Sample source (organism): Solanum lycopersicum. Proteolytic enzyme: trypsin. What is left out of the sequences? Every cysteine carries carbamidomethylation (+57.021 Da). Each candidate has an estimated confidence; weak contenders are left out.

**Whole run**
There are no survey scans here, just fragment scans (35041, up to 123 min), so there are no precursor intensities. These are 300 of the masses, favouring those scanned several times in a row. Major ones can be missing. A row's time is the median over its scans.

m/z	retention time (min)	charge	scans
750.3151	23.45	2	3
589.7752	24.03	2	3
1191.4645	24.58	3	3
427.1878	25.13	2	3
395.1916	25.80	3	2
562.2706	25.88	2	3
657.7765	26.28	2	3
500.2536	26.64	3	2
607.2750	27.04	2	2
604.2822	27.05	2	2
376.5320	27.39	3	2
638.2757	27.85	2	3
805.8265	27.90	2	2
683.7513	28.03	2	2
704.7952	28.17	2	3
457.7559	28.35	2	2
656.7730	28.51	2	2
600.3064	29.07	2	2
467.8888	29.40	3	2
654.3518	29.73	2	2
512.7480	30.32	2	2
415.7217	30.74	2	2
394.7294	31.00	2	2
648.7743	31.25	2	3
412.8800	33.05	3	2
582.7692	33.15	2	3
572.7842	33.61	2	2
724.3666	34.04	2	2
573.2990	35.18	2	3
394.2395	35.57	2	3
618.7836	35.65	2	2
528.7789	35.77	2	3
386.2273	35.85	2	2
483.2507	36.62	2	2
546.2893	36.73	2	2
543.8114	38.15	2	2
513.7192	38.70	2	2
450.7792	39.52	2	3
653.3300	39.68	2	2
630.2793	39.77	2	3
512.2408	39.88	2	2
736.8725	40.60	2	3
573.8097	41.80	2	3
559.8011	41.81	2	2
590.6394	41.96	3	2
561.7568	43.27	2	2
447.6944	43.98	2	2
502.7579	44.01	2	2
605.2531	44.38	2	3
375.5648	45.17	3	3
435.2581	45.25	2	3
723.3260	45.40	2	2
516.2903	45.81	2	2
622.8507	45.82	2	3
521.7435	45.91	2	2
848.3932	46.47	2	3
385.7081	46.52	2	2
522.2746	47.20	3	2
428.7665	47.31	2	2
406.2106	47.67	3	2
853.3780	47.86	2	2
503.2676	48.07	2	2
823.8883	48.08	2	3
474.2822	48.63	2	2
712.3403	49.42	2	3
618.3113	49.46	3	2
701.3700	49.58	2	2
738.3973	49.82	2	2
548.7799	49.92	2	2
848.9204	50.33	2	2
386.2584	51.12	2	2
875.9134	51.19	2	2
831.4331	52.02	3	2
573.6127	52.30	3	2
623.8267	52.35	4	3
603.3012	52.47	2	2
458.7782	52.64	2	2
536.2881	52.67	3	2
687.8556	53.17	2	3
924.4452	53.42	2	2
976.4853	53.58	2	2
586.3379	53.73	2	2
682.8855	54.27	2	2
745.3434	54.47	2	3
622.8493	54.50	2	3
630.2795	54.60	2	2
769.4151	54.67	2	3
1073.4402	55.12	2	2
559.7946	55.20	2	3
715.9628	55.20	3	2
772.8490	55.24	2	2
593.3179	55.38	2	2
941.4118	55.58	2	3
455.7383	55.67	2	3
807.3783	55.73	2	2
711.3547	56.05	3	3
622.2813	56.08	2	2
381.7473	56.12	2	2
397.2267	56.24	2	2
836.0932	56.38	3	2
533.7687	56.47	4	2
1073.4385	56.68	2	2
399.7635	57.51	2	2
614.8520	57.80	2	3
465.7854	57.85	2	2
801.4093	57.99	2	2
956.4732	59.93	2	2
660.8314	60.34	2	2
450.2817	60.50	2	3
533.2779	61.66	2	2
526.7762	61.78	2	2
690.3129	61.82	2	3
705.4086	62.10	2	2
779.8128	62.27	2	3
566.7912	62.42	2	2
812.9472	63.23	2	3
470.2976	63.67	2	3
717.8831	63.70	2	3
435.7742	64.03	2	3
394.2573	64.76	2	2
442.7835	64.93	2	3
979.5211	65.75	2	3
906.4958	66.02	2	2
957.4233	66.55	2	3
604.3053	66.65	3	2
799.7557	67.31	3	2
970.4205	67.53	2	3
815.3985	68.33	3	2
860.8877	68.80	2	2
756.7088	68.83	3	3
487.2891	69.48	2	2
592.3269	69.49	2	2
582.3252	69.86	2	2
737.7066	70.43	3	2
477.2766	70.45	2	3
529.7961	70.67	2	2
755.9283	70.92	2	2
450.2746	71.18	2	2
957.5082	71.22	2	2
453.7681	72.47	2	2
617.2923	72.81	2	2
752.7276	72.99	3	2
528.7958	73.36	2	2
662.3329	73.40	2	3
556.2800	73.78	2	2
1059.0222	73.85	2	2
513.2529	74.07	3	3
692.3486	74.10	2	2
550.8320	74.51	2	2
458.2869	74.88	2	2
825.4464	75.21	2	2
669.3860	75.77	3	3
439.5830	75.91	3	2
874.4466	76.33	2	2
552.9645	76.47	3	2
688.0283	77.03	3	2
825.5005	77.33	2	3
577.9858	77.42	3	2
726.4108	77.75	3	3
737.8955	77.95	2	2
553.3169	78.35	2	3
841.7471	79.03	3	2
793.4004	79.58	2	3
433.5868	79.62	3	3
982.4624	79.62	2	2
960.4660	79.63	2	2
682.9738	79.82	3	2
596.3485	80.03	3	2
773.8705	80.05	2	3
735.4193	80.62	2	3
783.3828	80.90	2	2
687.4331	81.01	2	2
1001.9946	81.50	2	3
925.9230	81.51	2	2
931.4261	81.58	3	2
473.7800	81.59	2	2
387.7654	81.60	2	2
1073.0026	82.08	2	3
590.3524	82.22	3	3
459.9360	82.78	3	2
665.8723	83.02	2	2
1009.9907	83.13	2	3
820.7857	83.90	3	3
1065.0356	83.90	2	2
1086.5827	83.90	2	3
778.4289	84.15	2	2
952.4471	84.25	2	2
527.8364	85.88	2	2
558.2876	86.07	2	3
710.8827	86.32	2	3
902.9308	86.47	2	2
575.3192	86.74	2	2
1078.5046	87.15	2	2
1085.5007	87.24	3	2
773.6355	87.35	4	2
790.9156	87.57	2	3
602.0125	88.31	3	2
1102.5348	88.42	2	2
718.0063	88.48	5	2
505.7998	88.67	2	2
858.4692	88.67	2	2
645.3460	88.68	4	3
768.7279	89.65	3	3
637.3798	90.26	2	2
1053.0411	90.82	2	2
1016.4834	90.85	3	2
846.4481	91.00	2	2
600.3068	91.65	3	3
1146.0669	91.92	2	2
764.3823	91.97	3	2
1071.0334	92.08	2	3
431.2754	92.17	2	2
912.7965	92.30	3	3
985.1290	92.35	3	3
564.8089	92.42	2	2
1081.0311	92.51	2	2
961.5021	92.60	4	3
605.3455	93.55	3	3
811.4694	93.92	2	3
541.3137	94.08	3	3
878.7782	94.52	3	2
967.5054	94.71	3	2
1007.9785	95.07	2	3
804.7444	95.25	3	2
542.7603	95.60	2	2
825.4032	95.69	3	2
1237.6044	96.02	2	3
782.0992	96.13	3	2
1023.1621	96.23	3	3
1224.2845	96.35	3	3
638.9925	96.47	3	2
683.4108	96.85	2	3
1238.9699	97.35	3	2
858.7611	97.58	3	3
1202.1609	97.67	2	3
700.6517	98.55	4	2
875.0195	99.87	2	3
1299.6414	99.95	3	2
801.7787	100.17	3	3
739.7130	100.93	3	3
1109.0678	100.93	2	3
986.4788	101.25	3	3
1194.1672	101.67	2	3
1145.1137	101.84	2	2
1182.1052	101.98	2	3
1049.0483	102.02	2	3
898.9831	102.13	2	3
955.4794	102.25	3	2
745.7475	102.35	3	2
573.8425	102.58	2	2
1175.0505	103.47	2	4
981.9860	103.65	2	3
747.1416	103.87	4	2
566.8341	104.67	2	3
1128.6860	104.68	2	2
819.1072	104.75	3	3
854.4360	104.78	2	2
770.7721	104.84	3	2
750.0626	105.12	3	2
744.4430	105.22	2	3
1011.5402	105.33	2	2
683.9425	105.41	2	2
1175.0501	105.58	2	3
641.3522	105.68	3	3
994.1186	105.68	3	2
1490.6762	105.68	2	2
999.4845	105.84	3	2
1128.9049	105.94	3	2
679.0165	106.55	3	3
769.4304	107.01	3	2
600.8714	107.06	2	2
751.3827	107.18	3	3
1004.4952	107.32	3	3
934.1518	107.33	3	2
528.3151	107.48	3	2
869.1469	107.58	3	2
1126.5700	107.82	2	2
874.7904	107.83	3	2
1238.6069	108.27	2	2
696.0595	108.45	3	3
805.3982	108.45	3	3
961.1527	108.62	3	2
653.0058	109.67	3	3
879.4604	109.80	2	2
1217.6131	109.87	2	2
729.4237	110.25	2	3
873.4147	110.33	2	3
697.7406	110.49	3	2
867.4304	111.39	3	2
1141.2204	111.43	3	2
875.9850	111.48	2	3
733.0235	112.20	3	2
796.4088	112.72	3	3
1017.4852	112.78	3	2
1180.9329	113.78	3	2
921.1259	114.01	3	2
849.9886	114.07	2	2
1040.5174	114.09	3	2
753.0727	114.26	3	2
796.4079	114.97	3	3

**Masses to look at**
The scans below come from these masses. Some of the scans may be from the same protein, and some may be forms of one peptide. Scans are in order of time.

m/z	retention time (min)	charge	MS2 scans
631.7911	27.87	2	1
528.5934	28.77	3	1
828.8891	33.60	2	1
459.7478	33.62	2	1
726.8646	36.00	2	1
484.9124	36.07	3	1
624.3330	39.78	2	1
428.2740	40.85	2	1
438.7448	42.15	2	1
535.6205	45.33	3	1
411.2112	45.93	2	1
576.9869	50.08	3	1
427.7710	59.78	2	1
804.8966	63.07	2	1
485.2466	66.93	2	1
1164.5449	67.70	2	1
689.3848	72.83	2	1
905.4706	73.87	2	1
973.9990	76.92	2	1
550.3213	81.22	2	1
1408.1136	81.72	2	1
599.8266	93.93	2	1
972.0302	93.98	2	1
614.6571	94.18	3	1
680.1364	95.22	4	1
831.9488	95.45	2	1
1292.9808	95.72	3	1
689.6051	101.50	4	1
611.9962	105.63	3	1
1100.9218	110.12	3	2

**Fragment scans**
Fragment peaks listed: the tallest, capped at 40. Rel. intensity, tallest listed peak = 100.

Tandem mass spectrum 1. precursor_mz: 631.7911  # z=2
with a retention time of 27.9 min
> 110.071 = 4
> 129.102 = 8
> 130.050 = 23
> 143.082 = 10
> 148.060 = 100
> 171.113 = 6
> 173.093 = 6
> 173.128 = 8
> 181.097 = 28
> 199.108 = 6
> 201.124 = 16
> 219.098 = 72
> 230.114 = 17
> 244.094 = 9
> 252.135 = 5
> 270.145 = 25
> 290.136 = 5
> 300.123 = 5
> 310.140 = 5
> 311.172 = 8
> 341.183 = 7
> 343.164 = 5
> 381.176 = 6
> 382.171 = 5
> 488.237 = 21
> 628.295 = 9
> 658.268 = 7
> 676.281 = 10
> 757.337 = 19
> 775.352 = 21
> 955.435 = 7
Explained peaks: 148.060 (y1 +E) | 219.098 (y2 +A) | 290.136 (y3 +A) | 488.237 (y5 +PT) | 201.124 (b2 +VT) | 775.352 (b7) | 130.050 (y1-H2O) | 311.172 (b3-H2O) | 628.295 (b6-H2O) | 757.337 (b7-H2O) | 955.435 (b9-H2O) | 173.128 (a2) | 143.082 (int AA) | 171.113 (int PT-CO) | 173.093 (int TA) | 181.097 (int PT-H2O) | 199.108 (int PT) | 230.114 (int TQ) | 252.135 (int PTA-H2O) | 270.145 (int PTA) | 341.183 (int PTAA)
ID: VTQTSEEPTAAE, strong
Protein: Clathrin light chain (LOC101266991, A0A3Q7F4L8)

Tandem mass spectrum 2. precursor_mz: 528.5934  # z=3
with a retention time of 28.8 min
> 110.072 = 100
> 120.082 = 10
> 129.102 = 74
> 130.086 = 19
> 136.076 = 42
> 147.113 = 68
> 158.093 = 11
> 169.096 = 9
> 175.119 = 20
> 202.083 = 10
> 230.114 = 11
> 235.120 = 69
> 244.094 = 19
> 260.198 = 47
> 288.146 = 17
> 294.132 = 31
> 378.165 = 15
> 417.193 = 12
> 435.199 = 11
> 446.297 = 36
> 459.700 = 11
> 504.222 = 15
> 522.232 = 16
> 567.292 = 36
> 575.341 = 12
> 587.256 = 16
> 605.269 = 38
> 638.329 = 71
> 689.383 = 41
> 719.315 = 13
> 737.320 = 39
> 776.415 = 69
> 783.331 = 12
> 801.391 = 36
Explained peaks: 147.113 (y1 +K) | 260.198 (y2 +L) | 446.297 (y4 +SV) | 575.341 (y5 +E) | 689.383 (y6 +N) | 776.415 (y7 +S) | 235.120 (b2 +HP) | 435.199 (b4 +AE) | 522.232 (b5 +S) | 737.320 (b7 +TN) | 129.102 (y1-H2O) | 130.086 (y1-NH3) | 288.146 (b3-H2O) | 417.193 (b4-H2O) | 504.222 (b5-H2O) | 605.269 (b6-H2O) | 719.315 (b7-H2O) | 169.096 (int PA) | 202.083 (int SN) | 244.094 (int NE) | 110.072 (H immonium)
ID: HPAESTNASNESVLK, very strong
Protein: Pyruvate kinase (LOC101248036, A0A3Q7IT40)

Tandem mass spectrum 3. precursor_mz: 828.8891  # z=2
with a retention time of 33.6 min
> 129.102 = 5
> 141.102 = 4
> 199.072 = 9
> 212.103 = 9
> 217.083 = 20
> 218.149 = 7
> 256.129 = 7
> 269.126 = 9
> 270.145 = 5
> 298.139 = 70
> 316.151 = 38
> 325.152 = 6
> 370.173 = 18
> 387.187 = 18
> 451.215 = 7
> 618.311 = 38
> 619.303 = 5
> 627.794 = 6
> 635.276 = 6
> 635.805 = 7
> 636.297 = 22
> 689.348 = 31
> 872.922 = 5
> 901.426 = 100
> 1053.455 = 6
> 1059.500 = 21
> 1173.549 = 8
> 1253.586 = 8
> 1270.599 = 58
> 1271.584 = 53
Explained peaks: 218.149 (y2 +AK) | 618.311 (y6) | 689.348 (y7 +A) | 901.426 (y9 +PD) | 451.215 (y9 2+) | 1059.500 (y11 +GT) | 1173.549 (y12 +N) | 1270.599 (y13 +P) | 635.805 (y13 2+) | 217.083 (b2 +DT) | 316.151 (b3 +V) | 387.187 (b4 +A) | 129.102 (y1-H2O) | 1253.586 (y13-NH3) | 199.072 (b2-H2O) | 298.139 (b3-H2O) | 212.103 (int PN) | 256.129 (int GTP) | 269.126 (int PNG) | 270.145 (int APT) | 370.173 (int PNGT)
ID: DTVAPNGTPDAPTSDAK, very strong
Protein: Clathrin light chain (LOC101266991, A0A3Q7F4L8)

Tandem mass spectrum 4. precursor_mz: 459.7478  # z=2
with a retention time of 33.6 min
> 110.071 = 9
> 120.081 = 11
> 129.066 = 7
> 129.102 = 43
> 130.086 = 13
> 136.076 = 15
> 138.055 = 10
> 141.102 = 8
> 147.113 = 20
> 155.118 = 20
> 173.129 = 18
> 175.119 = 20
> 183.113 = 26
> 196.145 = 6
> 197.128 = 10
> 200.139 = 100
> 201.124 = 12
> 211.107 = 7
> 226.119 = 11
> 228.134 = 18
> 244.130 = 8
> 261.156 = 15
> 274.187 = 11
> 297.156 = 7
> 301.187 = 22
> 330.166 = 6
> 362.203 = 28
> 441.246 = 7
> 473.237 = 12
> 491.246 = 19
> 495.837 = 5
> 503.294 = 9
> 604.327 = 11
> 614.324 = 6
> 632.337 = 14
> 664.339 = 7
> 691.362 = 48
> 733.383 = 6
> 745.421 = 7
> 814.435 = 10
Explained peaks: 147.113 (y1 +K) | 261.156 (y2 +N) | 362.203 (y3 +T) | 491.246 (y4 +E) | 604.327 (y5 +I) | 691.362 (y6 +S) | 228.134 (b2 +NL) | 129.102 (y1-H2O) | 130.086 (y1-NH3) | 244.130 (y2-NH3) | 473.237 (y4-H2O) | 211.107 (b2-NH3) | 297.156 (b3-H2O) | 200.139 (a2) | 173.129 (int LS-CO) | 183.113 (int LS-H2O) | 201.124 (int LS) | 330.166 (int SIE)
ID: NLSIETNK, very strong
Protein: Clathrin light chain (LOC101266991, A0A3Q7F4L8)

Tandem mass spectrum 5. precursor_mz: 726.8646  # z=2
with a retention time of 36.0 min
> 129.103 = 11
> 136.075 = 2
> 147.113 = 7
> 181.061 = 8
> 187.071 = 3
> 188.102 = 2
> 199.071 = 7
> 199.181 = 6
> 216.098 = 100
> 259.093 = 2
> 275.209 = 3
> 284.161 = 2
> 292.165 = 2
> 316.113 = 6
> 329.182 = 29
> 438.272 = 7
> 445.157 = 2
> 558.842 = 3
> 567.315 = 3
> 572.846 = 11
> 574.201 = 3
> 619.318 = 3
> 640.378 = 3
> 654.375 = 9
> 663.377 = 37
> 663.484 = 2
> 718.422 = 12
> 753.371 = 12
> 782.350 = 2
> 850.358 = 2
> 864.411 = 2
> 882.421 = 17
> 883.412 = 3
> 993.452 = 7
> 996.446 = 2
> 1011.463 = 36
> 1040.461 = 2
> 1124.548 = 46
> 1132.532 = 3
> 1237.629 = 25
Explained peaks: 147.113 (y1 +K) | 275.209 (y2 +K) | 438.272 (y3 +Y) | 567.315 (y4 +E) | 753.371 (y6 +GE) | 882.421 (y7 +E) | 1011.463 (y8 +E) | 1124.548 (y9 +I) | 1237.629 (y10 +I) | 619.318 (y10 2+) | 216.098 (b2 +SQ) | 329.182 (b3 +I) | 129.103 (y1-H2O) | 864.411 (y7-H2O) | 993.452 (y8-H2O) | 199.071 (b2-NH3) | 188.102 (a2) | 187.071 (int EG) | 259.093 (int EE) | 292.165 (int YK) | 316.113 (int EEG) | 445.157 (int EEGE) | 136.075 (Y immonium)
ID: SQIIEEGEEYKK, very strong
Protein: Clathrin light chain (LOC101266991, A0A3Q7F4L8)

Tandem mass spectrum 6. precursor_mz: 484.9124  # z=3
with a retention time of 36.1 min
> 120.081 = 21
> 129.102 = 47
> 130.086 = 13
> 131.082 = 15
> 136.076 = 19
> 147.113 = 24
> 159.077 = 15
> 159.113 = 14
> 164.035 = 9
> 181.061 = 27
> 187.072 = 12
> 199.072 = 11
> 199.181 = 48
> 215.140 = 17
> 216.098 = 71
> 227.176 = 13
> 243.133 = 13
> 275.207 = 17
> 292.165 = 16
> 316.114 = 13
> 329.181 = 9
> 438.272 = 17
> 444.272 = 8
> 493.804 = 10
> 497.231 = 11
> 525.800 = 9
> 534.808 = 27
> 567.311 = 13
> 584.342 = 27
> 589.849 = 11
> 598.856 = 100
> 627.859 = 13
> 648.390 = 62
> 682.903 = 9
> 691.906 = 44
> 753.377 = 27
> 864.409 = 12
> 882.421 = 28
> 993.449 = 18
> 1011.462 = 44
Same neutral mass as scan 5, at another charge and at about the same time. The peaks in common include that scan's b3, y1, y2, y3, y4, y6, y7 and y8.
Explained peaks: 147.113 (y1 +K) | 275.207 (y2 +K) | 438.272 (y3 +Y) | 567.311 (y4 +E) | 753.377 (y6 +GE) | 882.421 (y7 +E) | 1011.462 (y8 +E) | 216.098 (b2 +SQ) | 329.181 (b3 +I) | 129.102 (y1-H2O) | 130.086 (y1-NH3) | 864.409 (y7-H2O) | 993.449 (y8-H2O) | 497.231 (y8-H2O 2+) | 199.072 (b2-NH3) | 316.114 (int EEG) | 136.076 (Y immonium)
ID: SQIIEEGEEYKK, very strong
Protein: Clathrin light chain (LOC101266991, A0A3Q7F4L8)

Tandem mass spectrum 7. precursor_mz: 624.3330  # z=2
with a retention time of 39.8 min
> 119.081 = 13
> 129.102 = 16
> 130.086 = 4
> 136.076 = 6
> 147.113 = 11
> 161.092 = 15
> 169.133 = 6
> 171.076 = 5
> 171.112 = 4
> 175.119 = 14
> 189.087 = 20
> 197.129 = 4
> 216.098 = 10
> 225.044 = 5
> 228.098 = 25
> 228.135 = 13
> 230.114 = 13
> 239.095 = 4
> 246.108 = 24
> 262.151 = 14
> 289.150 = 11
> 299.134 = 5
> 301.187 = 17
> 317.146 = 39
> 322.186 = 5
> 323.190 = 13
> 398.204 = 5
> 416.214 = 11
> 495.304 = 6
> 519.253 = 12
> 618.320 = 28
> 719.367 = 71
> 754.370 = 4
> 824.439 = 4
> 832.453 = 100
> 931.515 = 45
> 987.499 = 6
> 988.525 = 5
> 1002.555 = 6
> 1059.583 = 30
Explained peaks: 175.119 (y1 +R) | 262.151 (y2 +S) | 519.253 (y4 +QE) | 618.320 (y5 +V) | 719.367 (y6 +T) | 832.453 (y7 +L) | 931.515 (y8 +V) | 1002.555 (y9 +A) | 1059.583 (y10 +G) | 189.087 (b2 +TS) | 246.108 (b3 +G) | 317.146 (b4 +A) | 416.214 (b5 +V) | 171.076 (b2-H2O) | 228.098 (b3-H2O) | 299.134 (b4-H2O) | 398.204 (b5-H2O) | 161.092 (a2) | 289.150 (a4) | 171.112 (int AV) | 216.098 (int SGA) | 228.135 (int VQ)
ID: TSGAVLTVQESR, very strong
Protein: K Homology domain-containing protein (A0A3Q7I161)

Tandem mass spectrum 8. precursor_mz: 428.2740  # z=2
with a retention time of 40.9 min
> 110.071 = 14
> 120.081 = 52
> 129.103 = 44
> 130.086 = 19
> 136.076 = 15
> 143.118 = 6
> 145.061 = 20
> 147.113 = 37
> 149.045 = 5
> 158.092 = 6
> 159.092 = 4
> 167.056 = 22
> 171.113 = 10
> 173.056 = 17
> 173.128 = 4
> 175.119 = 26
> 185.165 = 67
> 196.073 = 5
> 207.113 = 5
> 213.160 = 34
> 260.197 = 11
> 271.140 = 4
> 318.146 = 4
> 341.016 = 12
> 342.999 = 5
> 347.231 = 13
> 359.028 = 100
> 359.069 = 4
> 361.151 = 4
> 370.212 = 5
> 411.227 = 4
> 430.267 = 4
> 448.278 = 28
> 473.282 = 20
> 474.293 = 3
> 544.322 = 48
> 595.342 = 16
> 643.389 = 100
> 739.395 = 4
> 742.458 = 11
Explained peaks: 175.119 (y1 +R) | 473.282 (y4 +AQV) | 544.322 (y5 +A) | 643.389 (y6 +V) | 742.458 (y7 +V) | 213.160 (b2 +LV) | 158.092 (y1-NH3) | 185.165 (a2) | 271.140 (int AAQ) | 370.212 (int VAAQ)
ID: LVVAAQVR, very strong
Protein: Rubisco accumulation factor 1, chloroplastic (LOC101251433, A0A3Q7JHP4)

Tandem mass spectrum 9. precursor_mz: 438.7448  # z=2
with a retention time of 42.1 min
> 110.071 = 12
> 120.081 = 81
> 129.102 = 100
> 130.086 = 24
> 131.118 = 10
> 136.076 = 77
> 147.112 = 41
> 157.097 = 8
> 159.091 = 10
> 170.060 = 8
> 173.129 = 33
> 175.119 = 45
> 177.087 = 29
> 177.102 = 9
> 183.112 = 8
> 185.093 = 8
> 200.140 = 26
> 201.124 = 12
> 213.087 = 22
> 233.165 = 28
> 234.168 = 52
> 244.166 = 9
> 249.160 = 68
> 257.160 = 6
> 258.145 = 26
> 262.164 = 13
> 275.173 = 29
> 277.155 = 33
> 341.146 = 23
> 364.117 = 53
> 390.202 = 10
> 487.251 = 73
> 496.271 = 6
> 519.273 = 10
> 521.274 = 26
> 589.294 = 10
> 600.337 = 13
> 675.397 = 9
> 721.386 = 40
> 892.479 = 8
Explained peaks: 147.112 (y1 +K) | 275.173 (y2 +Q) | 390.202 (y3 +D) | 487.251 (y4 +P) | 600.337 (y5 +I) | 277.155 (b2 +IY) | 129.102 (y1-H2O) | 130.086 (y1-NH3) | 257.160 (y2-H2O) | 258.145 (y2-NH3) | 249.160 (a2) | 341.146 (int PDQ) | 136.076 (Y immonium)
ID: IYIPDQK, strong
Protein: Ribosome production factor 2 homolog (LOC101263361, A0A3Q7JG72)

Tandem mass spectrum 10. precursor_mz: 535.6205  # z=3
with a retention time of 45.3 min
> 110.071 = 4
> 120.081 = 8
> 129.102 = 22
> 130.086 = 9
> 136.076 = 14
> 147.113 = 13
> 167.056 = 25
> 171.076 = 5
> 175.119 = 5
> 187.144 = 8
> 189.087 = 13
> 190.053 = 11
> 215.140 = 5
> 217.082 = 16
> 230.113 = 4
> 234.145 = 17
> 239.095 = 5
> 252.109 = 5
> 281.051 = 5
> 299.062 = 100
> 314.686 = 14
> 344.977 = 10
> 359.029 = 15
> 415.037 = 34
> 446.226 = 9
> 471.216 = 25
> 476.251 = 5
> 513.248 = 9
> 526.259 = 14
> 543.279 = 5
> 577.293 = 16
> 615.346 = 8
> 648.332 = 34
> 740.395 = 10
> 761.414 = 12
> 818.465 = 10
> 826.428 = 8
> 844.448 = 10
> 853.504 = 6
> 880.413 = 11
Explained peaks: 147.113 (y1 +K) | 234.145 (y2 +S) | 476.251 (y5 +NGA) | 577.293 (y6 +T) | 648.332 (y7 +A) | 761.414 (y8 +L) | 446.226 (b4) | 543.279 (b5 +P) | 844.448 (b8 +IST) | 129.102 (y1-H2O) | 130.086 (y1-NH3) | 230.113 (y5-NH3 2+) | 826.428 (b8-H2O)
ID: TTKDPISTLATNGASK, very strong
Protein: FAS1 domain-containing protein (A0A3Q7ELA6)

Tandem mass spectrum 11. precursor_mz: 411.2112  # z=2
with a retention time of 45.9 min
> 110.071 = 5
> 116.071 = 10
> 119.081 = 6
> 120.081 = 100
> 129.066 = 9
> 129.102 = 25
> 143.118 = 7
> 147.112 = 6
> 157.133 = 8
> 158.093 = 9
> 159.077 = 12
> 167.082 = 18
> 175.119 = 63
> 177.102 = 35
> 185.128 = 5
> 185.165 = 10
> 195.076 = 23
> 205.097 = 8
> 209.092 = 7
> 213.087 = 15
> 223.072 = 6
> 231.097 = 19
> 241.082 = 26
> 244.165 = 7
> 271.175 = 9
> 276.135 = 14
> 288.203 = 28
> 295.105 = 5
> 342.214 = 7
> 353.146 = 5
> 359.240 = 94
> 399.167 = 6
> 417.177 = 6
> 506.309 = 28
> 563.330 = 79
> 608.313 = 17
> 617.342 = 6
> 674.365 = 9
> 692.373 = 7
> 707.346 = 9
Explained peaks: 175.119 (y1 +R) | 288.203 (y2 +L) | 359.240 (y3 +A) | 506.309 (y4 +F) | 563.330 (y5 +G) | 692.373 (y6 +E) | 158.093 (y1-NH3) | 271.175 (y2-NH3) | 342.214 (y3-NH3) | 674.365 (y6-H2O) | 241.082 (b2-H2O) | 231.097 (a2) | 157.133 (int AL-CO) | 177.102 (int GF-CO) | 185.128 (int AL) | 205.097 (int GF) | 276.135 (int GFA) | 120.081 (F immonium)
ID: EEGFALR, very strong
Protein: Clathrin light chain (LOC101266991, A0A3Q7F4L8)

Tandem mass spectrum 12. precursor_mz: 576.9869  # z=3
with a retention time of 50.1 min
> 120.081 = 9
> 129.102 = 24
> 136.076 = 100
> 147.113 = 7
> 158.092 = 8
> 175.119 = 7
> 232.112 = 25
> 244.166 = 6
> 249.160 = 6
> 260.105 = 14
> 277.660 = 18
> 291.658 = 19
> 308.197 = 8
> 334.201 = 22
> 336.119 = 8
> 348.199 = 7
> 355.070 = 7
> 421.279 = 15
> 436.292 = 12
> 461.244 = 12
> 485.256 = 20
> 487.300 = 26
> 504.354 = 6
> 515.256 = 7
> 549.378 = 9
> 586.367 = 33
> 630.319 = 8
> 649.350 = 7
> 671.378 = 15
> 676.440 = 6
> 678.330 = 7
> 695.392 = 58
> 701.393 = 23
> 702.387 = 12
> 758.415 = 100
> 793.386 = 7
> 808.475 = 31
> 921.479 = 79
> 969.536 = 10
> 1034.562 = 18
Explained peaks: 147.113 (y1 +K) | 244.166 (y2 +P) | 487.300 (y4 +SR) | 586.367 (y5 +V) | 701.393 (y6 +D) | 758.415 (y7 +G) | 921.479 (y8 +Y) | 461.244 (y8 2+) | 1034.562 (y9 +I) | 671.378 (y12 2+ +PPI) | 260.105 (b2 +CV) | 485.256 (b4 +KP) | 291.658 (b5 2+ +P) | 695.392 (b6 +I) | 348.199 (b6 2+) | 808.475 (b7 +I) | 129.102 (y1-H2O) | 232.112 (a2) | 308.197 (int PPI) | 336.119 (int YGD) | 421.279 (int PPII) | 436.292 (int KPPI) | 136.076 (Y immonium)
ID: CVKPPIIYGDVSRPK, strong
Protein: 5-methyltetrahydropteroyltriglutamate--homocysteine S-methyltransferase (ER69, A0A3Q7ILD3)

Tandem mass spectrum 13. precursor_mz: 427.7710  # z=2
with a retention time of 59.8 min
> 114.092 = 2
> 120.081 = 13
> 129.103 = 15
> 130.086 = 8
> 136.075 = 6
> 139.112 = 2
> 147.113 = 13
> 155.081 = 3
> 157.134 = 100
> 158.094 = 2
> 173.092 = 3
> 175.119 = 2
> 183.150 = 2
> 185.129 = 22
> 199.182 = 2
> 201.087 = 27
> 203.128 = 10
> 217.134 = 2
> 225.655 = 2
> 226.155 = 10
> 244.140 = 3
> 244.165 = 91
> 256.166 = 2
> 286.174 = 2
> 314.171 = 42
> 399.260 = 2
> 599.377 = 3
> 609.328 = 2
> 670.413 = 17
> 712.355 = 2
Explained peaks: 147.113 (y1 +K) | 244.165 (y2 +P) | 599.377 (y5 +ELI) | 670.413 (y6 +A) | 185.129 (b2 +AI) | 256.166 (b3 +A) | 129.103 (y1-H2O) | 130.086 (y1-NH3) | 226.155 (y2-H2O) | 157.134 (a2) | 173.092 (int AE-CO) | 201.087 (int AE) | 314.171 (int IAE)
ID: AIAELIPK, strong
Protein: Clathrin light chain (LOC101266991, A0A3Q7F4L8)

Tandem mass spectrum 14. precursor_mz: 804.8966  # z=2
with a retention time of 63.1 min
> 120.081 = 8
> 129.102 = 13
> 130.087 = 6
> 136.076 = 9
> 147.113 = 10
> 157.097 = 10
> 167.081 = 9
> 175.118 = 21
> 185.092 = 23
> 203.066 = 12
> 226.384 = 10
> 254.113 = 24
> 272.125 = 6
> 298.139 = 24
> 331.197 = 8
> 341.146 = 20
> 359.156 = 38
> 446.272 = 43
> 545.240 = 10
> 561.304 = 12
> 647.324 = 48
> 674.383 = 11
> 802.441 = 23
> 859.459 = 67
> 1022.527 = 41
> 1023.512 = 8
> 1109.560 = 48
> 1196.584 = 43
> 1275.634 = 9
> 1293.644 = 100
Explained peaks: 175.118 (y1 +R) | 446.272 (y4 +TGL) | 561.304 (y5 +D) | 674.383 (y6 +L) | 802.441 (y7 +Q) | 859.459 (y8 +G) | 1022.527 (y9 +Y) | 1109.560 (y10 +S) | 1196.584 (y11 +S) | 1293.644 (y12 +P) | 647.324 (y12 2+) | 203.066 (b2 +DS) | 1275.634 (y12-H2O) | 298.139 (b3-H2O) | 157.097 (int PS-CO) | 167.081 (int PS-H2O) | 185.092 (int PS) | 254.113 (int PSS-H2O) | 272.125 (int PSS) | 136.076 (Y immonium)
ID: DSLPSSYGQLDTGLR, very strong
Protein: K Homology domain-containing protein (A0A3Q7I161)

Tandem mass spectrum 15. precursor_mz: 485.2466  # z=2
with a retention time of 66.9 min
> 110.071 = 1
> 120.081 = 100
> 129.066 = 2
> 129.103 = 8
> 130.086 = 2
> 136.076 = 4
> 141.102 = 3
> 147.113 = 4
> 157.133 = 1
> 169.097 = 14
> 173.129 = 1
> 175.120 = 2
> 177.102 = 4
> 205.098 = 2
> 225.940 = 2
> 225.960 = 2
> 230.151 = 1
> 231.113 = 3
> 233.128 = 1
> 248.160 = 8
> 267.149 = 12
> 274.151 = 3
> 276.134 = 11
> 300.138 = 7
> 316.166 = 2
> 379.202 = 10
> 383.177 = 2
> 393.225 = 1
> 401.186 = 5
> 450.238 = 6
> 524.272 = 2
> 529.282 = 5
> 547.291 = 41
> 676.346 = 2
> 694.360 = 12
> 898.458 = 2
Explained peaks: 147.113 (y1 +K) | 248.160 (y2 +T) | 379.202 (y3 +M) | 450.238 (y4 +A) | 547.291 (y5 +P) | 274.151 (y5 2+) | 694.360 (y6 +F) | 898.458 (y8 +GF) | 129.066 (b2 +AG) | 276.134 (b3 +F) | 129.103 (y1-H2O) | 130.086 (y1-NH3) | 230.151 (y2-H2O) | 529.282 (y5-H2O) | 676.346 (y6-H2O) | 141.102 (int PA-CO) | 169.097 (int PA) | 177.102 (int GF-CO) | 205.098 (int GF) | 300.138 (int PAM) | 316.166 (int FPA) | 401.186 (int PAMT) | 120.081 (F immonium)
ID: AGFFPAMTK, very strong
Protein: Pyruvate kinase (LOC101248036, A0A3Q7IT40)

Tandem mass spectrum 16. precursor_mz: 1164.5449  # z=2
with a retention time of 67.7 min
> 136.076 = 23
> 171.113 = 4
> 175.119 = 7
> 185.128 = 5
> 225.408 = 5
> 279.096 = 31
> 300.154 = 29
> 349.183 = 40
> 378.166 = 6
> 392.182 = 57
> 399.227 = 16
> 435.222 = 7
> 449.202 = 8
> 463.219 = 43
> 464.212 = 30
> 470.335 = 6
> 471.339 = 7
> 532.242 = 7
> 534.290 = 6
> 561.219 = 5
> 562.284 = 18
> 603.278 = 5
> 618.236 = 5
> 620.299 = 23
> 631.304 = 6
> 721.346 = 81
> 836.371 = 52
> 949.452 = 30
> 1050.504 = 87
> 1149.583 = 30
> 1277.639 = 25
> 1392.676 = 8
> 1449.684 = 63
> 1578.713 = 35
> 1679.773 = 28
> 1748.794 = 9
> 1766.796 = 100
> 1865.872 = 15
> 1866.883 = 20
Explained peaks: 175.119 (y1 +R) | 349.183 (y3 +SS) | 464.212 (y4 +D) | 620.299 (y6 +GV) | 721.346 (y7 +T) | 836.371 (y8 +D) | 949.452 (y9 +L) | 1050.504 (y10 +T) | 1149.583 (y11 +V) | 1277.639 (y12 +Q) | 1392.676 (y13 +D) | 1449.684 (y14 +G) | 1578.713 (y15 +E) | 1679.773 (y16 +T) | 1766.796 (y17 +S) | 1865.872 (y18 +V) | 279.096 (b2 +YD) | 392.182 (b3 +L) | 463.219 (b4 +A) | 562.284 (b5 +V) | 603.278 (y6-NH3) | 631.304 (b6-H2O) | 1748.794 (b17-NH3) | 435.222 (a4) | 534.290 (a5) | 171.113 (int AV) | 185.128 (int LA) | 300.154 (int DLA) | 399.227 (int DLAV) | 136.076 (Y immonium) | 1866.883 (y18 13C)
ID: YDLAVSTEGDQVTLDTGVDSSR, very strong
Protein: FAS1 domain-containing protein (A0A3Q7ELA6)

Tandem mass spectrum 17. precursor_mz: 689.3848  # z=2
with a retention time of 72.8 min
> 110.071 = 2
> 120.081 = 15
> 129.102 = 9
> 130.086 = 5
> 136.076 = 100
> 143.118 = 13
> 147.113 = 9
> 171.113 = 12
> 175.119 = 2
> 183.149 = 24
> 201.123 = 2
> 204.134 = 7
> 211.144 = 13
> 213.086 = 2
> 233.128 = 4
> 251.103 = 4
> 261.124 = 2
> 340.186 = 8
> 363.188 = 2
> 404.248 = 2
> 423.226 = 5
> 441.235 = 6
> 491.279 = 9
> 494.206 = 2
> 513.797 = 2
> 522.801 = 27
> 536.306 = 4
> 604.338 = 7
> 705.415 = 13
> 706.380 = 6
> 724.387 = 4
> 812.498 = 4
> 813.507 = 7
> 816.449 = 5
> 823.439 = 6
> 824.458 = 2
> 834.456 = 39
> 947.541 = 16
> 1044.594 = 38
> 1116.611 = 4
Explained peaks: 147.113 (y1 +K) | 204.134 (y2 +G) | 404.248 (y4 +TV) | 491.279 (y5 +S) | 705.415 (y7 +TI) | 834.456 (y8 +E) | 947.541 (y9 +I) | 1044.594 (y10 +P) | 522.801 (y10 2+) | 604.338 (y11 2+ +Y) | 171.113 (b2 +GL) | 129.102 (y1-H2O) | 130.086 (y1-NH3) | 816.449 (y8-H2O) | 513.797 (y10-H2O 2+) | 143.118 (a2) | 183.149 (int PI-CO) | 201.123 (int IS) | 211.144 (int PI) | 233.128 (int YP-CO) | 261.124 (int YP) | 340.186 (int PIE) | 441.235 (int PIET) | 136.076 (Y immonium)
ID: GLYPIETISTVGK, very strong
Protein: Pyruvate kinase (LOC101248036, A0A3Q7IT40)

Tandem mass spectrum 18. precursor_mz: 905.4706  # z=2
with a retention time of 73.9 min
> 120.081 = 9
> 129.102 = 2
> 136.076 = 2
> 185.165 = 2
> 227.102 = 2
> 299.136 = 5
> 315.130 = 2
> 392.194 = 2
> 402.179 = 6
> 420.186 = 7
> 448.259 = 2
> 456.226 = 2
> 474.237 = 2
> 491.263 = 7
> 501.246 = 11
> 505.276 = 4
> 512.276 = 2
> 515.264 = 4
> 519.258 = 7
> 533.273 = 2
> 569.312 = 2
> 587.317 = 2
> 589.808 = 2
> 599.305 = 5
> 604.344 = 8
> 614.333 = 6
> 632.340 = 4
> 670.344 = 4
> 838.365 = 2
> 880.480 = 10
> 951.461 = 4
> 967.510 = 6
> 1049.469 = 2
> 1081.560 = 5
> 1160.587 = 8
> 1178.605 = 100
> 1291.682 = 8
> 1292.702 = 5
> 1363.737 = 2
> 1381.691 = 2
Explained peaks: 512.276 (y4) | 599.305 (y5 +S) | 670.344 (y6 +A) | 880.480 (y8 +PL) | 967.510 (y9 +S) | 1081.560 (y10 +N) | 1178.605 (y11 +P) | 589.808 (y11 2+) | 1291.682 (y12 +I) | 519.258 (b6) | 632.340 (b7 +I) | 1160.587 (y11-H2O) | 501.246 (b6-H2O) | 614.333 (b7-H2O) | 129.102 (a2) | 491.263 (a6) | 604.344 (a7) | 299.136 (int PNS) | 120.081 (F immonium) | 136.076 (Y immonium)
ID: VGFGSAIPNSPLASTYTK, strong
Protein: FAS1 domain-containing protein (A0A3Q7ELA6)

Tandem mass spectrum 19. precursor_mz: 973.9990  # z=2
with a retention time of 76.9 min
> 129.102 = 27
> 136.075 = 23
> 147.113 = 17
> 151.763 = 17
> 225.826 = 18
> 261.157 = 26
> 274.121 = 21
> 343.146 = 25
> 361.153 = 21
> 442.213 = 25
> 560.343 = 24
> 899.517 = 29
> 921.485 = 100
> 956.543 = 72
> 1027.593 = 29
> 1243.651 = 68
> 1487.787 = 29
Explained peaks: 147.113 (y1 +K) | 261.157 (y2 +N) | 560.343 (y5 +TVV) | 899.517 (y8 +PEL) | 956.543 (y9 +G) | 1027.593 (y10 +A) | 1243.651 (y12 +DT) | 1487.787 (y14 +ML) | 274.121 (b2 +LC) | 361.153 (b3 +S) | 129.102 (y1-H2O) | 343.146 (b3-H2O) | 442.213 (b4-H2O)
ID: LCSVMLDTAGPELTVVNK, very strong
Protein: Pyruvate kinase (LOC101248036, A0A3Q7IT40)

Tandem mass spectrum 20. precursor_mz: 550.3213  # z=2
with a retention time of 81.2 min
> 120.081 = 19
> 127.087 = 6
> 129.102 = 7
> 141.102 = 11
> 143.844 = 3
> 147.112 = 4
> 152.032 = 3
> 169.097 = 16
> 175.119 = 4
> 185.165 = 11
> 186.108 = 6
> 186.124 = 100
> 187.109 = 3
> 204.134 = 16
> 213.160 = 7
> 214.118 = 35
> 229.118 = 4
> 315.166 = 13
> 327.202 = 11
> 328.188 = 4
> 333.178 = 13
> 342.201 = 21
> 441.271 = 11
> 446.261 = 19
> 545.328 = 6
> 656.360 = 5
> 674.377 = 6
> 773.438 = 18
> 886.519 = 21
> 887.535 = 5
Explained peaks: 147.112 (y1 +K) | 204.134 (y2 +G) | 333.178 (y3 +E) | 446.261 (y4 +L) | 545.328 (y5 +V) | 674.377 (y6 +E) | 773.438 (y7 +V) | 886.519 (y8 +L) | 214.118 (b2 +NV) | 327.202 (b3 +L) | 129.102 (y1-H2O) | 187.109 (y2-NH3) | 315.166 (y3-H2O) | 656.360 (y6-H2O) | 186.124 (a2) | 185.165 (int VL-CO) | 213.160 (int VL) | 229.118 (int VE) | 328.188 (int VEV) | 342.201 (int LVE) | 441.271 (int VLVE)
ID: NVLVEVLEGK, very strong
Protein: Rubisco accumulation factor 1, chloroplastic (LOC101251433, A0A3Q7JHP4)

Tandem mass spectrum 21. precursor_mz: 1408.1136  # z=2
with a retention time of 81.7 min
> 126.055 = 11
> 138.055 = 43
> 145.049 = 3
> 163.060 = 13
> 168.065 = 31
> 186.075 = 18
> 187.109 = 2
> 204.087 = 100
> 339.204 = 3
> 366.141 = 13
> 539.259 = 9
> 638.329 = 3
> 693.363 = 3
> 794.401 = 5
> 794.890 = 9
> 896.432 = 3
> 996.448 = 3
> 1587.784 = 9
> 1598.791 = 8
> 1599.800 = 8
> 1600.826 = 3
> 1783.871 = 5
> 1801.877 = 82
Explained peaks: no assignments
ID: unidentified

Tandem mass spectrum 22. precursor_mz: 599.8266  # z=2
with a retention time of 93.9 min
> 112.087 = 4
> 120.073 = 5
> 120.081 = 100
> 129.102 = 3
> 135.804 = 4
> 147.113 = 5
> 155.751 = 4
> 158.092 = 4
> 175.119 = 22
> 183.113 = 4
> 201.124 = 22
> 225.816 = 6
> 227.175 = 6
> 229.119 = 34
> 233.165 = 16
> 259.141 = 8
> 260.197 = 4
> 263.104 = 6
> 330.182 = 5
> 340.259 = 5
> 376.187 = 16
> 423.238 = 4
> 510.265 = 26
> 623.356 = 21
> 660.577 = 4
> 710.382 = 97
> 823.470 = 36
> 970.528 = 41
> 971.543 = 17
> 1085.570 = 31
Explained peaks: 175.119 (y1 +R) | 423.238 (y3 +FT) | 510.265 (y4 +S) | 623.356 (y5 +L) | 710.382 (y6 +S) | 823.470 (y7 +L) | 970.528 (y8 +F) | 1085.570 (y9 +D) | 229.119 (b2 +ID) | 376.187 (b3 +F) | 158.092 (y1-NH3) | 259.141 (y2-NH3) | 201.124 (a2) | 263.104 (int DF) | 112.087 (R-NH3 immonium) | 120.081 (F immonium)
ID: IDFLSLSFTR, very strong
Protein: Pyruvate kinase (LOC101248036, A0A3Q7IT40)

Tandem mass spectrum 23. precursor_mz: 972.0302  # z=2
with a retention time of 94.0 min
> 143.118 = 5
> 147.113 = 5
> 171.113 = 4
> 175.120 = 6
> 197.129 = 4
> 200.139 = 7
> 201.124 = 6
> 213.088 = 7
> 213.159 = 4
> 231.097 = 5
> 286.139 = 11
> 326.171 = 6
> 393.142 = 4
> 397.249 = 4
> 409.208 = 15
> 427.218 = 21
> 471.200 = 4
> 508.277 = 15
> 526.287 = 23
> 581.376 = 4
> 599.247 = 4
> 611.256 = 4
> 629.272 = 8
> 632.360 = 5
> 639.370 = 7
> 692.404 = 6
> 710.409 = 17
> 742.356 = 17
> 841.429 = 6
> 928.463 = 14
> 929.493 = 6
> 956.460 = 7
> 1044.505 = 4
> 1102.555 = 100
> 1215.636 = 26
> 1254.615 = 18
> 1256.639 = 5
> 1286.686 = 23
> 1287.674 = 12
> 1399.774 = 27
Explained peaks: 147.113 (y1 +K) | 632.360 (y6) | 1102.555 (y11) | 1215.636 (y12 +L) | 1286.686 (y13 +A) | 231.097 (b2 +ET) | 213.088 (b2-H2O) | 326.171 (b3-H2O) | 427.218 (b4-H2O) | 526.287 (b5-H2O) | 639.370 (b6-H2O) | 710.409 (b7-H2O) | 201.124 (int TV) | 213.159 (int VL) | 471.200 (int PNGAM)
ID: ETITVLALPNGAMSAIVDK, strong
Protein: FAS1 domain-containing protein (A0A3Q7ELA6)

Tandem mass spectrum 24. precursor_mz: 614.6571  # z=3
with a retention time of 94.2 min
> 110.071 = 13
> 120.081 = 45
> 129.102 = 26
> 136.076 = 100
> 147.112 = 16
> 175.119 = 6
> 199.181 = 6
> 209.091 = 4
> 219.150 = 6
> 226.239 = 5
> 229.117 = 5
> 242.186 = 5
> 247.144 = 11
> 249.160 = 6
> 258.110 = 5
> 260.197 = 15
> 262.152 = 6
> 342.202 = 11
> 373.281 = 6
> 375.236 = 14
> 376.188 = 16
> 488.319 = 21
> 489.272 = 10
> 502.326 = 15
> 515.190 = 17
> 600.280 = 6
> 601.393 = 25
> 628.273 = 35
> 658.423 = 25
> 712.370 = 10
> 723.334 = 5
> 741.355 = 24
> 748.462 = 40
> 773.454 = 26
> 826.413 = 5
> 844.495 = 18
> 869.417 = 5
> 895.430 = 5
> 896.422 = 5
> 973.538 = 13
Explained peaks: 175.119 (y1 +R) | 262.152 (y2 +S) | 375.236 (y3 +L) | 488.319 (y4 +I) | 658.423 (y6 +GI) | 773.454 (y7 +D) | 844.495 (y8 +A) | 973.538 (y9 +E) | 515.190 (b4) | 628.273 (b5 +I) | 741.355 (b6 +L) | 869.417 (b7 +Q) | 600.280 (a5) | 229.117 (int DI) | 258.110 (int QE) | 342.202 (int DIL) | 110.071 (H immonium) | 120.081 (F immonium)
ID: HFDDILQEADGIILSR, strong
Protein: Pyruvate kinase (LOC101248036, A0A3Q7IT40)

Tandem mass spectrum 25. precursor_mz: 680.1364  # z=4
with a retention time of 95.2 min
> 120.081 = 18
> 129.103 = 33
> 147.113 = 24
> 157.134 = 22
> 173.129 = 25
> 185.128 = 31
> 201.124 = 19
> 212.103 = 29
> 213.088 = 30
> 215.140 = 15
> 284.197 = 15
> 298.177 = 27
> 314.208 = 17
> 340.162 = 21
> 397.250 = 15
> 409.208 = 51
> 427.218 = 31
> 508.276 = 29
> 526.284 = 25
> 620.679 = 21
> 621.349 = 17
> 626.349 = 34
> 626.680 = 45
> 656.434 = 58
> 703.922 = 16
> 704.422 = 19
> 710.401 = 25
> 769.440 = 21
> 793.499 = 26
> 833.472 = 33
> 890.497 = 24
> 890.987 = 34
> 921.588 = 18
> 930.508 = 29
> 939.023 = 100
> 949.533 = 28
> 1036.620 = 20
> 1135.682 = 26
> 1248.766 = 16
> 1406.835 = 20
Explained peaks: 147.113 (y1 +K) | 656.434 (y6) | 793.499 (y7 +H) | 397.250 (y7 2+) | 921.588 (y8 +K) | 1036.620 (y9 +D) | 1135.682 (y10 +V) | 1248.766 (y11 +I) | 1406.835 (y13 +SA) | 703.922 (y13 2+) | 769.440 (y14 2+ +M) | 833.472 (y16 2+ +GA) | 890.497 (y17 2+ +N) | 939.023 (y18 2+ +P) | 626.349 (y18 3+) | 129.103 (y1-H2O) | 215.140 (y4-NH3 2+) | 930.508 (y18-NH3 2+) | 213.088 (b2-H2O) | 427.218 (b4-H2O) | 526.284 (b5-H2O) | 710.401 (b7-H2O) | 157.134 (int LA-CO) | 173.129 (int TV-CO) | 185.128 (int LA) | 201.124 (int TV) | 212.103 (int PN) | 284.197 (int VLA) | 298.177 (int PLS) | 314.208 (int ITV) | 340.162 (int PNGA) | 626.680 (y18 3+ 13C) | 704.422 (y13 2+ 13C)
ID: ETITVLALPNGAMSAIVDKHPLSVIK, strong
Protein: FAS1 domain-containing protein (A0A3Q7ELA6)

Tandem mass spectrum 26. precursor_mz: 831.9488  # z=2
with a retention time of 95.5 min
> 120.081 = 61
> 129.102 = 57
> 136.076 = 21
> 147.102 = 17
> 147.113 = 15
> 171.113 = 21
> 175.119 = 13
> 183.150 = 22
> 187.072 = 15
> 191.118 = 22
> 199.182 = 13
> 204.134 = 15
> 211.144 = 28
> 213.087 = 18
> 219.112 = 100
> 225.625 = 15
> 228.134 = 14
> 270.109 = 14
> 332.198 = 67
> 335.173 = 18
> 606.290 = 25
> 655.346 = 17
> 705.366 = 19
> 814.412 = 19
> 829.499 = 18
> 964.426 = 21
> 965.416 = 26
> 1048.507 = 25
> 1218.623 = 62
Explained peaks: 147.113 (y1 +K) | 204.134 (y2 +G) | 335.173 (y3 +M) | 606.290 (y6 +AAE) | 705.366 (y7 +V) | 1048.507 (y10 +TQN) | 1218.623 (y12 +GL) | 219.112 (b2 +FA) | 332.198 (b3 +L) | 129.102 (y1-H2O) | 191.118 (a2) | 171.113 (int LG) | 120.081 (F immonium)
ID: FALLGLTQNVAAEMGK, very strong
Protein: Uncharacterized protein (A0A3Q7G430)

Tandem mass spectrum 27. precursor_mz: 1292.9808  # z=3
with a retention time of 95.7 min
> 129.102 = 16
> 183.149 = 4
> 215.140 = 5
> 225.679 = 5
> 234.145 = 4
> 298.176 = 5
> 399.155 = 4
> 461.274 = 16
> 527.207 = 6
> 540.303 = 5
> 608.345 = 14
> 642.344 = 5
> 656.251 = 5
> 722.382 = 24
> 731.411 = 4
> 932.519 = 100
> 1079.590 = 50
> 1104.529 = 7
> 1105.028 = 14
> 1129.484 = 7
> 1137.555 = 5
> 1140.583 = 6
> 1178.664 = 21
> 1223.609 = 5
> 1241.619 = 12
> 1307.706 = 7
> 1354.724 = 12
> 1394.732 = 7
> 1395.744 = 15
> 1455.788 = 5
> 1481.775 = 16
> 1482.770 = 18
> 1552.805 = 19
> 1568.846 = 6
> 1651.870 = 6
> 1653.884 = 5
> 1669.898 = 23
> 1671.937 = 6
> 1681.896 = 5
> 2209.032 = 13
Explained peaks: 234.145 (y2 +SK) | 461.274 (y5 +GGL) | 608.345 (y6 +F) | 722.382 (y7 +N) | 932.519 (y9 +PI) | 1079.590 (y10 +F) | 540.303 (y10 2+) | 1178.664 (y11 +V) | 1307.706 (y12 +E) | 1394.732 (y13 +S) | 1481.775 (y14 +S) | 1552.805 (y15 +A) | 1104.529 (y21 2+) | 642.344 (b6) | 1140.583 (b11) | 1241.619 (b12 +T) | 1354.724 (b13 +I) | 1455.788 (b14 +T) | 1568.846 (b15 +L) | 1669.898 (b16 +T) | 129.102 (y1-H2O) | 1223.609 (b12-H2O) | 1651.870 (b16-H2O) | 215.140 (int TI) | 298.176 (int PIS) | 399.155 (int PDEG) | 527.207 (int PDEGQ) | 656.251 (int PDEGQE) | 1105.028 (y21 2+ 13C) | 1482.770 (y14 13C)
ID: SEKPISLEANATITLTPDEGQEASSEVFPINFGGLSK, very strong
Protein: Pyruvate kinase (LOC101248036, A0A3Q7IT40)

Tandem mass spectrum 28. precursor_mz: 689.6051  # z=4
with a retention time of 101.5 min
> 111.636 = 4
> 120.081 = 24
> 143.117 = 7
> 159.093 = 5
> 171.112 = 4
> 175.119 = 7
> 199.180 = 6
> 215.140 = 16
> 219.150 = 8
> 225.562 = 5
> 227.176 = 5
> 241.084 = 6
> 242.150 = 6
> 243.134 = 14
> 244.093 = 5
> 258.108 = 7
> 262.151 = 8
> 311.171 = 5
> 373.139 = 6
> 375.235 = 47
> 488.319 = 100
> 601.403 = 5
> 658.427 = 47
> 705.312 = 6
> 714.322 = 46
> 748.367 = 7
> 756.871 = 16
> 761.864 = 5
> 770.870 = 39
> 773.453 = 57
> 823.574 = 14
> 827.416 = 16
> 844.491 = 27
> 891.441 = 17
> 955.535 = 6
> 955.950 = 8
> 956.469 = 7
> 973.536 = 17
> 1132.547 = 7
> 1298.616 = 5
Explained peaks: 175.119 (y1 +R) | 262.151 (y2 +S) | 375.235 (y3 +L) | 488.319 (y4 +I) | 601.403 (y5 +I) | 658.427 (y6 +G) | 773.453 (y7 +D) | 844.491 (y8 +A) | 973.536 (y9 +E) | 243.134 (b2 +IE) | 714.322 (b12 2+) | 770.870 (b13 2+ +I) | 827.416 (b14 2+ +L) | 891.441 (b15 2+ +Q) | 761.864 (b13-H2O 2+) | 215.140 (a2) | 143.117 (int GL-CO) | 171.112 (int GL) | 199.180 (int IL-CO) | 227.176 (int IL) | 242.150 (int LQ) | 244.093 (int EN) | 258.108 (int QE) | 373.139 (int ENE) | 120.081 (F immonium)
ID: IENEEGLKHFDDILQEADGIILSR isolated at M+1, very strong
Protein: Pyruvate kinase (LOC101248036, A0A3Q7IT40)

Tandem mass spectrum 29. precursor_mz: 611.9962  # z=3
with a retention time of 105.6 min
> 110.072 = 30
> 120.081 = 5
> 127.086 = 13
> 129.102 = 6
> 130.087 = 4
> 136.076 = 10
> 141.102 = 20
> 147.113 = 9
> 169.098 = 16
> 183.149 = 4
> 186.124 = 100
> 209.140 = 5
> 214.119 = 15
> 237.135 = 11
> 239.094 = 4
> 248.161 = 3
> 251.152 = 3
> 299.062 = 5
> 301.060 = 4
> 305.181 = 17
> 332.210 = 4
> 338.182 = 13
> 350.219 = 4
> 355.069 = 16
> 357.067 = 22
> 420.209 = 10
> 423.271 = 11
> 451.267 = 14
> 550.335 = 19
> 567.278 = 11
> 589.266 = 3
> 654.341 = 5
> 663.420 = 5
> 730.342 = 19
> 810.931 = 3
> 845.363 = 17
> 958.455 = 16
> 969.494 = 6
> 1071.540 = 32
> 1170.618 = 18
Explained peaks: 147.113 (y1 +K) | 248.161 (y2 +T) | 305.181 (y3 +G) | 420.209 (y4 +D) | 567.278 (y5 +F) | 730.342 (y6 +Y) | 845.363 (y7 +D) | 958.455 (y8 +L) | 1071.540 (y9 +L) | 1170.618 (y10 +V) | 654.341 (y11 2+ +H) | 810.931 (y14 2+ +LSL) | 214.119 (b2 +NV) | 129.102 (y1-H2O) | 130.087 (y1-NH3) | 186.124 (a2) | 209.140 (int HV-CO) | 237.135 (int HV) | 251.152 (int LH) | 338.182 (int SLH) | 350.219 (int LHV) | 451.267 (int LSLH) | 110.072 (H immonium) | 120.081 (F immonium) | 136.076 (Y immonium)
ID: NVLSLHVLLDYFDGTK, very strong
Protein: FAS1 domain-containing protein (A0A3Q7ELA6)

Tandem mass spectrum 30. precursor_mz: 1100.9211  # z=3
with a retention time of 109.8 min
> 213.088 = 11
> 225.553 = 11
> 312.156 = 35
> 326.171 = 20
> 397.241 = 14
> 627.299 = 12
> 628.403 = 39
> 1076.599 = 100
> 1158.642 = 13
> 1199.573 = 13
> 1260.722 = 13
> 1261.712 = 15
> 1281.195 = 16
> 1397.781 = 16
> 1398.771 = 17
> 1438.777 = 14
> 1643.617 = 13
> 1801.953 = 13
Explained peaks: 628.403 (y6) | 1076.599 (y10) | 1260.722 (y12 +AI) | 1397.781 (y13 +H) | 312.156 (b3 +VPD) | 627.299 (b6 +LSD) | 1199.573 (b12) | 213.088 (int PD) | 326.171 (int PDL)
ID: VPDLSDLSSADVVSLLQYHAIPSYTPIGTLK isolated at M+1, strong
Protein: FAS1 domain-containing protein (A0A3Q7ELA6)

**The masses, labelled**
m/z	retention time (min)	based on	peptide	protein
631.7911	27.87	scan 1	VTQTSEEPTAAE	Clathrin light chain (A0A3Q7F4L8)
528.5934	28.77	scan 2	HPAESTNASNESVLK	Pyruvate kinase (A0A3Q7IT40)
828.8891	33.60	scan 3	DTVAPNGTPDAPTSDAK	Clathrin light chain (A0A3Q7F4L8)
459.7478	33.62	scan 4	NLSIETNK	Clathrin light chain (A0A3Q7F4L8)
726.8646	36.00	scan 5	SQIIEEGEEYKK	Clathrin light chain (A0A3Q7F4L8)
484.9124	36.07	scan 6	SQIIEEGEEYKK	Clathrin light chain (A0A3Q7F4L8)
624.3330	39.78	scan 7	TSGAVLTVQESR	K Homology domain-containing protein (A0A3Q7I161)
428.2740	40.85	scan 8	LVVAAQVR	Rubisco accumulation factor 1, chloroplastic (A0A3Q7JHP4)
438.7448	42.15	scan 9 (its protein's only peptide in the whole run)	IYIPDQK	Ribosome production factor 2 homolog (A0A3Q7JG72) (rests on one peptide)
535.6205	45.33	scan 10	TTKDPISTLATNGASK	FAS1 domain-containing protein (A0A3Q7ELA6)
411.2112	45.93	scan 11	EEGFALR	Clathrin light chain (A0A3Q7F4L8)
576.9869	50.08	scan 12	CVKPPIIYGDVSRPK	ER69
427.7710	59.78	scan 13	AIAELIPK	Clathrin light chain (A0A3Q7F4L8)
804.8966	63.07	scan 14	DSLPSSYGQLDTGLR	K Homology domain-containing protein (A0A3Q7I161)
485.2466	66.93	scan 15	AGFFPAMTK	Pyruvate kinase (A0A3Q7IT40)
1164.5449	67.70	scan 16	YDLAVSTEGDQVTLDTGVDSSR	FAS1 domain-containing protein (A0A3Q7ELA6)
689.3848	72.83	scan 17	GLYPIETISTVGK	Pyruvate kinase (A0A3Q7IT40)
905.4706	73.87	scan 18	VGFGSAIPNSPLASTYTK	FAS1 domain-containing protein (A0A3Q7ELA6)
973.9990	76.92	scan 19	LCSVMLDTAGPELTVVNK	Pyruvate kinase (A0A3Q7IT40)
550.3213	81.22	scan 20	NVLVEVLEGK	Rubisco accumulation factor 1, chloroplastic (A0A3Q7JHP4)
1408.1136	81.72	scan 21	unassigned	-
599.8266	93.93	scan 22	IDFLSLSFTR	Pyruvate kinase (A0A3Q7IT40)
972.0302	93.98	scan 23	ETITVLALPNGAMSAIVDK	FAS1 domain-containing protein (A0A3Q7ELA6)
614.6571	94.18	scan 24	HFDDILQEADGIILSR	Pyruvate kinase (A0A3Q7IT40)
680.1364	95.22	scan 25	ETITVLALPNGAMSAIVDKHPLSVIK	FAS1 domain-containing protein (A0A3Q7ELA6)
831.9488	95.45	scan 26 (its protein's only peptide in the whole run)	FALLGLTQNVAAEMGK	Uncharacterized protein (A0A3Q7G430) (rests on one peptide)
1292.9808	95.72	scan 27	SEKPISLEANATITLTPDEGQEASSEVFPINFGGLSK	Pyruvate kinase (A0A3Q7IT40)
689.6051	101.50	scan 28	IENEEGLKHFDDILQEADGIILSR isolated at M+1	Pyruvate kinase (A0A3Q7IT40)
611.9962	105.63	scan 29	NVLSLHVLLDYFDGTK	FAS1 domain-containing protein (A0A3Q7ELA6)
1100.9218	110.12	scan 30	VPDLSDLSSADVVSLLQYHAIPSYTPIGTLK isolated at M+1	FAS1 domain-containing protein (A0A3Q7ELA6)

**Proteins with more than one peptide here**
- Scans 1, 3, 4, 5, 6, 11 and 13: 6 peptides of Clathrin light chain (LOC101266991, A0A3Q7F4L8). These scans cover residues 124-130, 152-163, 170-177, 205-212 and 301-329 of its 329 residues.
- Scans 2, 15, 17, 19, 22, 24, 27 and 28: 8 peptides of Pyruvate kinase (LOC101248036, A0A3Q7IT40). These scans cover residues 23-31, 86-140, 221-230, 257-280, 353-365 and 476-490 of its 527 residues.
- Scans 7 and 14: 2 peptides of K Homology domain-containing protein (A0A3Q7I161). These scans cover residues 132-143 and 176-190 of its 230 residues.
- Scans 8 and 20: 2 peptides of Rubisco accumulation factor 1, chloroplastic (LOC101251433, A0A3Q7JHP4). These scans cover residues 133-140 and 261-270 of its 451 residues.
- Scans 10, 16, 18, 23, 25, 29 and 30: 7 peptides of FAS1 domain-containing protein (A0A3Q7ELA6). These scans cover residues 51-92, 130-147 and 230-298 of its 354 residues.